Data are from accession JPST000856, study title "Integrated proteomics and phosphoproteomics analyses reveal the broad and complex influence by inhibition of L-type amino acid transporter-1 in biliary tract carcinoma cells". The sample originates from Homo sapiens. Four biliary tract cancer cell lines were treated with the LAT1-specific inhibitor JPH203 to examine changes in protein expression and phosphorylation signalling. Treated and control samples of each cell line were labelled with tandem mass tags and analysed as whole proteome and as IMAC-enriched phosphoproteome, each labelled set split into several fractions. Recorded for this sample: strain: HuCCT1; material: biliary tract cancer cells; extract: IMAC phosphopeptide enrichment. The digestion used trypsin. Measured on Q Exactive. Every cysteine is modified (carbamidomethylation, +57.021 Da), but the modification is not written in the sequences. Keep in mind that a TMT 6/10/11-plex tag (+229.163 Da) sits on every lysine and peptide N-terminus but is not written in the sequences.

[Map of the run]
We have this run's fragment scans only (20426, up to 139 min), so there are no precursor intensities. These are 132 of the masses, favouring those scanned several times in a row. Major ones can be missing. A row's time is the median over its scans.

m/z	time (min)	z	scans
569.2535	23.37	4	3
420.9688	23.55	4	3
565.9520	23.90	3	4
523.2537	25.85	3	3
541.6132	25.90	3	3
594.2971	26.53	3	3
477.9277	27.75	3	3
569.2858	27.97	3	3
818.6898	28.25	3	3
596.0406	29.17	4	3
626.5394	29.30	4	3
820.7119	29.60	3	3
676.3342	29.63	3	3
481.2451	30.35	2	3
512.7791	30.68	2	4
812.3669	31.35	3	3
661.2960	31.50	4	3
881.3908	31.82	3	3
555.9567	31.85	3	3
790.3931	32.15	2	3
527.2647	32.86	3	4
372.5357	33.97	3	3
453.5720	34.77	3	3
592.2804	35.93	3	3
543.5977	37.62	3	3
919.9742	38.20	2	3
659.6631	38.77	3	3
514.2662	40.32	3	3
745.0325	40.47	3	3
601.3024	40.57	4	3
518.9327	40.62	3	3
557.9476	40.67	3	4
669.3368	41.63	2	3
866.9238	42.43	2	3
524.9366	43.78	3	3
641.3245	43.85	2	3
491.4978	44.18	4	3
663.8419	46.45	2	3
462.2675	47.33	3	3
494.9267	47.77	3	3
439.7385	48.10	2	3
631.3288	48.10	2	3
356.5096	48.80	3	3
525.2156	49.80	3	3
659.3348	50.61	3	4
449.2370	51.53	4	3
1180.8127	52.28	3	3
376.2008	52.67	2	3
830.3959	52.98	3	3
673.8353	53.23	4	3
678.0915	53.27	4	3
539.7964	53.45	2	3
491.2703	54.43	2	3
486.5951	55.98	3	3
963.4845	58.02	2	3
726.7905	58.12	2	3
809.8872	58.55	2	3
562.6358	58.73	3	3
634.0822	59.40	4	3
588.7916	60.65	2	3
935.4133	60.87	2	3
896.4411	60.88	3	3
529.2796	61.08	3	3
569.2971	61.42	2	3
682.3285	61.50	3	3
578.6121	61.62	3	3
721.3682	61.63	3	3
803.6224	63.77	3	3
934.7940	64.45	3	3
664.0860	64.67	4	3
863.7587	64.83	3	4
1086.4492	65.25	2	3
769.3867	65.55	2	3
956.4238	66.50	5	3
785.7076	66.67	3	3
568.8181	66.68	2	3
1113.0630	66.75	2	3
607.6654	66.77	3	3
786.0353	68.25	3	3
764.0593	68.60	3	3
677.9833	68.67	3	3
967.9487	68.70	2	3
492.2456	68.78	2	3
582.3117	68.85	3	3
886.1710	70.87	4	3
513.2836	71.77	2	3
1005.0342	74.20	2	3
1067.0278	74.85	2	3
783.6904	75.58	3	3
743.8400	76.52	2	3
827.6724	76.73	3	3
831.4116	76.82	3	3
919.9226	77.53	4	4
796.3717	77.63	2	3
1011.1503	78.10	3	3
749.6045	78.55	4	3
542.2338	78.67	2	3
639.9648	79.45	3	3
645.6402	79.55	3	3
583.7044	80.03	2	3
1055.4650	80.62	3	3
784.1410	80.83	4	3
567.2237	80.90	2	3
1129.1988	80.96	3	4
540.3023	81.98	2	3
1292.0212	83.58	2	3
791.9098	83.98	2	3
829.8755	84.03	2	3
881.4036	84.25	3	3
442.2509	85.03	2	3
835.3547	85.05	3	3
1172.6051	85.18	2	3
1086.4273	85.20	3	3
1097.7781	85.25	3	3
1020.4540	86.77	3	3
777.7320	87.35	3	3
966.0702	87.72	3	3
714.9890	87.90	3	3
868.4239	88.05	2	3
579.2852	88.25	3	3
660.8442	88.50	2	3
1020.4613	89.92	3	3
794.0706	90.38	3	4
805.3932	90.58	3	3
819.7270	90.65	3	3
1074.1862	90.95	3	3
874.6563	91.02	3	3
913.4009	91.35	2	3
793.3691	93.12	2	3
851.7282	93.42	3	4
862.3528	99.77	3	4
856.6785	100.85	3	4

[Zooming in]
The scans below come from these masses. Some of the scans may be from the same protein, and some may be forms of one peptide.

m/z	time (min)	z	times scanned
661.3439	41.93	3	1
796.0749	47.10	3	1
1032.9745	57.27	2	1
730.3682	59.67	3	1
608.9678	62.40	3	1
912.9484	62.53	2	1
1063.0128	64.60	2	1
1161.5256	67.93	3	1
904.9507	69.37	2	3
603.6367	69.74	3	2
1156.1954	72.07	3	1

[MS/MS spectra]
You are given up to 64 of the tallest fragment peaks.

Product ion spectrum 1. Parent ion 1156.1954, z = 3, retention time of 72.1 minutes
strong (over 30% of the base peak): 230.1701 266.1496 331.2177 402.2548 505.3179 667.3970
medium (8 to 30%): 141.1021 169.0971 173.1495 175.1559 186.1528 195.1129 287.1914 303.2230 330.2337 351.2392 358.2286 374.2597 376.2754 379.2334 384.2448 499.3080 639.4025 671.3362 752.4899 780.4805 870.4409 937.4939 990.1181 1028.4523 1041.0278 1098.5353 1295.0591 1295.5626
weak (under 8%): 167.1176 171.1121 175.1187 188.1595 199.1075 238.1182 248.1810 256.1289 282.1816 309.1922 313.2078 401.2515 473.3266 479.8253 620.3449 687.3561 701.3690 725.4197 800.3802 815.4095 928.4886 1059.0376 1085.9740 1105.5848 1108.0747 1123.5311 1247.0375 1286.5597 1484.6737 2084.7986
Top candidate: TAPPALPTGYDS[+79.9663]EEEEESRPMSYDEK
Confidence in the match: 0.85
Other possibilities: TAPPALPT[+79.9663]GYDSEEEEESRPMSYDEK (prob. 0.05); TAPPALPTGYDSEEEEES[+79.9663]RPMSYDEK (prob. 0.05)
The site of the modification is ambiguous.
Protein: Bromodomain-containing protein 2 (BRD2, P25440)
Ion assignments for the first candidate:
376.2754	y1
505.3179	y2
620.3449	y3
870.4409	y5
1098.5353	y7
671.3362	y9(2+)
800.3802	y11(2+)
331.2177	b1
402.2548	b2
499.3080	b3
667.3970	b5
780.4805	b6
1028.4523	y15-H3PO4(2+)
1085.9740	y16-H3PO4(2+)
1295.0591	y20-H3PO4(2+)
384.2448	b2-H2O
303.2230	a1
374.2597	a2
639.4025	a5
752.4899	a6
1123.5311	precursor-H3PO4(3+)
141.1021	AP-CO internal
167.1176	PP-CO internal
169.0971	AP internal
171.1121	PT-CO internal
195.1129	PP internal
199.1075	PT internal
238.1182	PTG-H2O internal
256.1289	PTG internal
266.1496	APP internal
282.1816	PAL internal
379.2334	PPAL internal
230.1701	whole tag
1295.5626	y20-H3PO4(2+)+i

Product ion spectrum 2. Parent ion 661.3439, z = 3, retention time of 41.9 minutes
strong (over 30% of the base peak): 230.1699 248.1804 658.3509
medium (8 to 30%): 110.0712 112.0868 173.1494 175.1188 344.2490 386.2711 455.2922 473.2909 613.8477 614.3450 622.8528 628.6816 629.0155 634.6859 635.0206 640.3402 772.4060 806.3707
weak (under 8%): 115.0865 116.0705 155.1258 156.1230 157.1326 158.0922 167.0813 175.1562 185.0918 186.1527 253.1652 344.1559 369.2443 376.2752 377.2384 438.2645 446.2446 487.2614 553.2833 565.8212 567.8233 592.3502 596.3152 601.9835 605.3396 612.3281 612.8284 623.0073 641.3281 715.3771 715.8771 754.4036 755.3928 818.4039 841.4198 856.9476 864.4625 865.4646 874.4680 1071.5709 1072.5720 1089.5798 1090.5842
Top candidate: RS[+79.9663]PSDKDPSLGER
Confidence in the match: 0.85
Protein: Exophilin-5 (EXPH5, Q8NEV8)
Ion assignments:
175.1188	y1
658.3509	y6
565.8212	y8(2+)
715.3771	y11(2+)
386.2711	b1
158.0922	y1-NH3
344.1559	y3-NH3
640.3402	y6-H2O
641.3281	y6-NH3
455.2922	b2-H3PO4
754.4036	b5-H3PO4
596.3152	b6-H2O(2+)
613.8477	b7-H3PO4(2+)
628.6816	precursor-H3PO4(3+)
772.4060	PSDKD internal
112.0868	immonium R-NH3
230.1699	whole tag
614.3450	b7-H3PO4(2+)+i
629.0155	precursor-H3PO4(3+)+i
715.8771	y11(2+)+i

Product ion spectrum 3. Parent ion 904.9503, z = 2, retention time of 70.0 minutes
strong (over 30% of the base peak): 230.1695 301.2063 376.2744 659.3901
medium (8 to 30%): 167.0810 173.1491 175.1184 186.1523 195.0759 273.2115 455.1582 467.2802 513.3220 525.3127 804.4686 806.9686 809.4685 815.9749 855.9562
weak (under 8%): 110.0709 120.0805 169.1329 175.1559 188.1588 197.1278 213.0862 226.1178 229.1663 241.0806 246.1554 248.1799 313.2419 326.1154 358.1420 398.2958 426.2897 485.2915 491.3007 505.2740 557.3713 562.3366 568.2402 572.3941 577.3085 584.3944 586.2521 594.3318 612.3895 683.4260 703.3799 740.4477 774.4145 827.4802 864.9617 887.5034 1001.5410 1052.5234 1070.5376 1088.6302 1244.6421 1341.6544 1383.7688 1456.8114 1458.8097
Top candidate: APS[+79.9663]PMEIDPADK
Confidence in the match: 0.99
Protein: Exophilin-5 (EXPH5, Q8NEV8)
Ion assignments:
376.2744	y1
491.3007	y2
562.3366	y3
659.3901	y4
774.4145	y5
887.5034	y6
1244.6421	y9
301.2063	b1
467.2802	b3-H3PO4
1052.5234	b8-H3PO4
273.2115	a1
855.9562	precursor-H3PO4(2+)
358.1420	PME internal
586.2521	PMEID internal
230.1695	whole tag

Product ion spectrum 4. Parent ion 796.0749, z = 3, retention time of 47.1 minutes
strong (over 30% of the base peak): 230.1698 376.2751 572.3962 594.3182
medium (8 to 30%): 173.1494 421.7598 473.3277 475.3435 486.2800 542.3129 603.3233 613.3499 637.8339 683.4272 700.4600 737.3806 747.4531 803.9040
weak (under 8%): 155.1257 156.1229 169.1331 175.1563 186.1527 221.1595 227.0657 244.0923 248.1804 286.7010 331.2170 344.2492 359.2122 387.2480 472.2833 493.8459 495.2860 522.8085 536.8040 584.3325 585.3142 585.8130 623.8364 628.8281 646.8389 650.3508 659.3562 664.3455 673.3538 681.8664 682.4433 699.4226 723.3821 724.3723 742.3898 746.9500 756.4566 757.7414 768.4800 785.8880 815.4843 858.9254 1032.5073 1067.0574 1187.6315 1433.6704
Top candidate: EKGS[+79.9663]ETDSAQDQPVK
Confidence in the match: 0.95
Protein: Glycylpeptide N-tetradecanoyltransferase 1 (NMT1, P30419)
Ion assignments:
376.2751	y1
475.3435	y2
572.3962	y3
286.7010	y3(2+)
700.4600	y4
815.4843	y5
659.3562	y10(2+)
359.2122	b1
387.2480	b3(2+)
682.4433	y4-H2O
683.4272	y4-NH3
542.3129	y8-H2O(2+)
650.3508	y10-H2O(2+)
756.4566	b3-NH3
421.7598	b4-H3PO4(2+)
486.2800	b5-H3PO4(2+)
536.8040	b6-H3PO4(2+)
1187.6315	b7-H3PO4
594.3182	b7-H3PO4(2+)
637.8339	b8-H3PO4(2+)
673.3538	b9-H3PO4(2+)
737.3806	b10-H3PO4(2+)
858.9254	b12-H3PO4(2+)
331.2170	a1
244.0923	QD internal
230.1698	whole tag

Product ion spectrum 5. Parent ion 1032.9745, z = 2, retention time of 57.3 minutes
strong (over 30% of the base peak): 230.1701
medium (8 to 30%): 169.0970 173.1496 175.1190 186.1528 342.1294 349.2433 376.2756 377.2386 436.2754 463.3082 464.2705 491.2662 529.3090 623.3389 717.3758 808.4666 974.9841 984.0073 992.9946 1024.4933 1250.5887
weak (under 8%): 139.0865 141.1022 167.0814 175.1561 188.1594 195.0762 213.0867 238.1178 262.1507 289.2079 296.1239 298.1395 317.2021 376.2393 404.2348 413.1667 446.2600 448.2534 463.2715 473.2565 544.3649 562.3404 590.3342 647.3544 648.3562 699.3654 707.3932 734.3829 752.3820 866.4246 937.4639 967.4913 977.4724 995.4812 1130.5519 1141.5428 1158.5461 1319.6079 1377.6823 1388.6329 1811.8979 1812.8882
Top candidate: FSPSS[+79.9663]PESANECSK
Confidence in the match: 0.99
Protein: Exophilin-5 (EXPH5, Q8NEV8)
Ion assignments:
376.2756	y1
463.3082	y2
623.3389	y3
752.3820	y4
866.4246	y5
937.4639	y6
1024.4933	y7
1250.5887	y9
377.2386	b1
464.2705	b2
648.3562	b4
1319.6079	y10-H3PO4
446.2600	b2-H2O
717.3758	b5-H3PO4
349.2433	a1
436.2754	a2
230.1701	whole tag

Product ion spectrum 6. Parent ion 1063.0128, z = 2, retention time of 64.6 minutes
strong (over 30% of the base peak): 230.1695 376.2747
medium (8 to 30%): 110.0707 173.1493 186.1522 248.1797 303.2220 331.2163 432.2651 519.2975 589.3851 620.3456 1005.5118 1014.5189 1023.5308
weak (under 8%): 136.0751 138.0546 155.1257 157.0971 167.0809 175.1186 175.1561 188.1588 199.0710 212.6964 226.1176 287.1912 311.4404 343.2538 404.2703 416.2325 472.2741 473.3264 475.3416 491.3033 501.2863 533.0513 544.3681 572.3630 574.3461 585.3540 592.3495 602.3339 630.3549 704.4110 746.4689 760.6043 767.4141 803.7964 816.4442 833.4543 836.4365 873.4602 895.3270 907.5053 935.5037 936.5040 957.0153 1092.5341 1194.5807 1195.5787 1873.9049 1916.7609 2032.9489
Top candidate: TTSTFS[+79.9663]VSGDEDNVK
Confidence in the match: 0.98
Protein: Exophilin-5 (EXPH5, Q8NEV8)
Ion assignments:
376.2747	y1
475.3416	y2
589.3851	y3
704.4110	y4
833.4543	y5
1005.5118	y7
1092.5341	y8
331.2163	b1
432.2651	b2
519.2975	b3
620.3456	b4
767.4141	b5
572.3630	y3-NH3
501.2863	b3-H2O
602.3339	b4-H2O
836.4365	b6-H3PO4
935.5037	b7-H3PO4
1194.5807	b10-H3PO4
303.2220	a1
404.2703	a2
491.3033	a3
592.3495	a4
230.1695	whole tag
936.5040	b7-H3PO4+i
1195.5787	b10-H3PO4+i

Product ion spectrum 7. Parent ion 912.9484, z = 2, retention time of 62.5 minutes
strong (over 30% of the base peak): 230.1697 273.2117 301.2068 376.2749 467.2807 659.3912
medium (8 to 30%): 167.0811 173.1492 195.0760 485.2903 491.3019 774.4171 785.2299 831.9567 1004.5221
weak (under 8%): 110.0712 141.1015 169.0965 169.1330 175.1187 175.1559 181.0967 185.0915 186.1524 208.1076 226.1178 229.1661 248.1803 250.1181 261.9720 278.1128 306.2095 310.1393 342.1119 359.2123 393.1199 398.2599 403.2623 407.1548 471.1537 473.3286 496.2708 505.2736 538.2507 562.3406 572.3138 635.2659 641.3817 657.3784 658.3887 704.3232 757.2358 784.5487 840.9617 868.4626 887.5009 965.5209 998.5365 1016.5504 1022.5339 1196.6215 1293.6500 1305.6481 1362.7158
Relative to scan 3, this peptide measures about 16.00 Da heavier. Shared peaks include scan 3's b1, y1, y2, y3, y4, y5 and y6.
Top candidate: APS[+79.9663]PM[+15.9949]EIDPADK
Confidence in the match: 0.99
Protein: Exophilin-5 (EXPH5, Q8NEV8)
Ion assignments:
376.2749	y1
491.3019	y2
562.3406	y3
659.3912	y4
774.4171	y5
887.5009	y6
1016.5504	y7
301.2068	b1
398.2599	b2
641.3817	y4-H2O
998.5365	y7-H2O
467.2807	b3-H3PO4
273.2117	a1
141.1015	PA-CO internal
169.0965	PA internal
230.1697	whole tag

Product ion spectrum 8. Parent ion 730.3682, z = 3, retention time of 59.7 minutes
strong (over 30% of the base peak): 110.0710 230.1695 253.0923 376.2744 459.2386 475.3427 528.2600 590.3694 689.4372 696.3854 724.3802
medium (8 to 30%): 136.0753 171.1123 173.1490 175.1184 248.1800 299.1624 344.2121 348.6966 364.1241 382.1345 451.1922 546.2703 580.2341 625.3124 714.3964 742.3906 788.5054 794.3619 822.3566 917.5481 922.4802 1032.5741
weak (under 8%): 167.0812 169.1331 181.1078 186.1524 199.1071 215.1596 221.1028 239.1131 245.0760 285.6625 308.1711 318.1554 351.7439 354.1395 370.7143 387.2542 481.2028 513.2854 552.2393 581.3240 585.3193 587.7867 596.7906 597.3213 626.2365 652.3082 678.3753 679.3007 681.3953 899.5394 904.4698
Top candidate: NDS[+79.9663]PVPTHDEVVDVK
Confidence in the match: 0.95
Protein: Exophilin-5 (EXPH5, Q8NEV8)
Ion assignments:
376.2744	y1
475.3427	y2
590.3694	y3
689.4372	y4
788.5054	y5
917.5481	y6
1032.5741	y7
585.3193	y8(2+)
344.2121	b1
459.2386	b2
626.2365	b3
822.3566	b5
899.5394	y6-H2O
528.2600	b3-H3PO4
625.3124	b4-H3PO4
724.3802	b5-H3PO4
922.4802	b7-H3PO4
587.7867	b9-H3PO4(2+)
652.3082	b10-H3PO4(2+)
794.3619	a5
171.1123	PT-CO internal
199.1071	PT internal
221.1028	TH-H2O internal
239.1131	TH internal
245.0760	DE internal
253.0923	HD internal
354.1395	THD internal
364.1241	S[+79.9663]PV internal
382.1345	HDE internal
451.1922	PTHD internal
481.2028	HDEV internal
580.2341	PTHDE internal
679.3007	PTHDEV internal
110.0710	immonium H
230.1695	whole tag

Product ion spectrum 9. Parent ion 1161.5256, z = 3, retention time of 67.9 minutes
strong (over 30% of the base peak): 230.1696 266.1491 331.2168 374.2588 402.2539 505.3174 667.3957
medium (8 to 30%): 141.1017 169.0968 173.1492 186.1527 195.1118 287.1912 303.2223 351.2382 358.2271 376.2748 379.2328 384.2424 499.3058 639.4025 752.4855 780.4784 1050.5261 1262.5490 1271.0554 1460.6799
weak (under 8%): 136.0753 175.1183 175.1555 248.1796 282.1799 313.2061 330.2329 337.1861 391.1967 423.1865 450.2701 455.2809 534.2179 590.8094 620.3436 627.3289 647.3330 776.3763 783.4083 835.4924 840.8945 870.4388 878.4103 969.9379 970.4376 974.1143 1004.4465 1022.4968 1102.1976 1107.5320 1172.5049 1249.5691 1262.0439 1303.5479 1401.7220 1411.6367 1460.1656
Top candidate: TAPPALPT[+79.9663]GYDSEEEEESRPM[+15.9949]SYDEK
Confidence in the match: 0.50
Other possibilities: TAPPALPTGY[+79.9663]DSEEEEESRPM[+15.9949]SYDEK (prob. 0.15); TAPPALPTGYDSEEEEES[+79.9663]RPM[+15.9949]SYDEK (prob. 0.15); TAPPALPTGYDS[+79.9663]EEEEESRPM[+15.9949]SYDEK (prob. 0.10)
The site of the modification is ambiguous.
Protein: Bromodomain-containing protein 2 (BRD2, P25440)
Ion assignments for the first candidate:
376.2748	y1
505.3174	y2
620.3436	y3
783.4083	y4
870.4388	y5
331.2168	b1
402.2539	b2
499.3058	b3
667.3957	b5
780.4784	b6
1050.5261	y7-CH4SO
384.2424	b2-H2O
303.2223	a1
374.2588	a2
639.4025	a5
752.4855	a6
141.1017	AP-CO internal
169.0968	AP internal
195.1118	PP internal
266.1491	APP internal
282.1799	PAL internal
337.1861	APPA internal
379.2328	PPAL internal
136.0753	immonium Y
230.1696	whole tag

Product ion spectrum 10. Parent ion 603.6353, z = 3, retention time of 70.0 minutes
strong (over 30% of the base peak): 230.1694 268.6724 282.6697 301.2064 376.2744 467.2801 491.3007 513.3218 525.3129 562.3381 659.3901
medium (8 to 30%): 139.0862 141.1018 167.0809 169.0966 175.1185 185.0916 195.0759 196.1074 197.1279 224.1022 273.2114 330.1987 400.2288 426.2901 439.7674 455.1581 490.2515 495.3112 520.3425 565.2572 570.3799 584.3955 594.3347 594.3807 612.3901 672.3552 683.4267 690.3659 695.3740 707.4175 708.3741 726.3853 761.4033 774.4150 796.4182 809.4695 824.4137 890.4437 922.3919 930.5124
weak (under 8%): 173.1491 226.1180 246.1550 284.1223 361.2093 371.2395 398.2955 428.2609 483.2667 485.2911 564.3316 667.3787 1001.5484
Same neutral mass as scan 3, at another charge and at about the same time. The peaks in common include scan 3's b1, y1, y2, y3, y4 and y5.
Top candidate: APS[+79.9663]PMEIDPADK
Confidence in the match: 0.99
Protein: Exophilin-5 (EXPH5, Q8NEV8)
Ion assignments:
376.2744	y1
491.3007	y2
246.1550	y2(2+)
562.3381	y3
659.3901	y4
330.1987	y4(2+)
774.4150	y5
301.2064	b1
565.2572	b3
922.3919	b6
467.2801	b3-H3PO4
564.3316	b4-H3PO4
695.3740	b5-H3PO4
824.4137	b6-H3PO4
273.2114	a1
284.1223	DPA internal
230.1694	whole tag

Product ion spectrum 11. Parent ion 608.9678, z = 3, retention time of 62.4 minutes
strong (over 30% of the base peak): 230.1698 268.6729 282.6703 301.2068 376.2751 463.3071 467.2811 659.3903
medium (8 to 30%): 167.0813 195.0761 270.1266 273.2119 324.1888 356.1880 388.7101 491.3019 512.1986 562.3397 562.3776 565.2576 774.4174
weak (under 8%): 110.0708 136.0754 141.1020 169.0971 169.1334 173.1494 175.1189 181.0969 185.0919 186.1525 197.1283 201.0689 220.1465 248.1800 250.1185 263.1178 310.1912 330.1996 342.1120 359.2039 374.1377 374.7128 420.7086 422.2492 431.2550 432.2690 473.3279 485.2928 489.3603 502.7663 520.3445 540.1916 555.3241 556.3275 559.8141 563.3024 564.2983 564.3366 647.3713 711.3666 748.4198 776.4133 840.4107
Same neutral mass as scan 7, at another charge and at about the same time. Shared peaks include that scan's b1, y1, y2, y3, y4 and y5.
Top candidate: APS[+79.9663]PM[+15.9949]EIDPADK
Confidence in the match: 0.99
Protein: Exophilin-5 (EXPH5, Q8NEV8)
Ion assignments:
376.2751	y1
491.3019	y2
562.3397	y3
659.3903	y4
330.1996	y4(2+)
774.4174	y5
301.2068	b1
565.2576	b3
467.2811	b3-H3PO4
564.3366	b4-H3PO4
711.3666	b5-H3PO4
840.4107	b6-H3PO4
273.2119	a1
374.1377	PM[+15.9949]E internal
230.1698	whole tag

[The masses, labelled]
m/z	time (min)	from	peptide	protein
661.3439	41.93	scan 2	RS[+79.9663]PSDKDPSLGER	EXPH5
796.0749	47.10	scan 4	EKGS[+79.9663]ETDSAQDQPVK	NMT1
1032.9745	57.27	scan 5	FSPSS[+79.9663]PESANECSK	EXPH5
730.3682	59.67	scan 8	NDS[+79.9663]PVPTHDEVVDVK	EXPH5
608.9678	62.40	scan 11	APS[+79.9663]PM[+15.9949]EIDPADK	EXPH5
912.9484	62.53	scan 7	APS[+79.9663]PM[+15.9949]EIDPADK	EXPH5
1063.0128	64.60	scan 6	TTSTFS[+79.9663]VSGDEDNVK	EXPH5
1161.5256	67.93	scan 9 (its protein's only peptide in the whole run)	TAPPALPT[+79.9663]GYDSEEEEESRPM[+15.9949]SYDEK (site uncertain)	BRD2 (rests on one peptide)
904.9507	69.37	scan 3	APS[+79.9663]PMEIDPADK	EXPH5
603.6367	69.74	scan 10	APS[+79.9663]PMEIDPADK	EXPH5
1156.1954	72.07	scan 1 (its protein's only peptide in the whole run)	TAPPALPTGYDS[+79.9663]EEEEESRPMSYDEK (site uncertain)	BRD2 (rests on one peptide)

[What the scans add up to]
- Scans 2, 3, 5, 6, 7, 8, 10 and 11: 5 peptides of Exophilin-5 (EXPH5, Q8NEV8). These scans cover residues 391-402, 909-921, 946-960, 1070-1083 and 1231-1245 of its 1989 residues.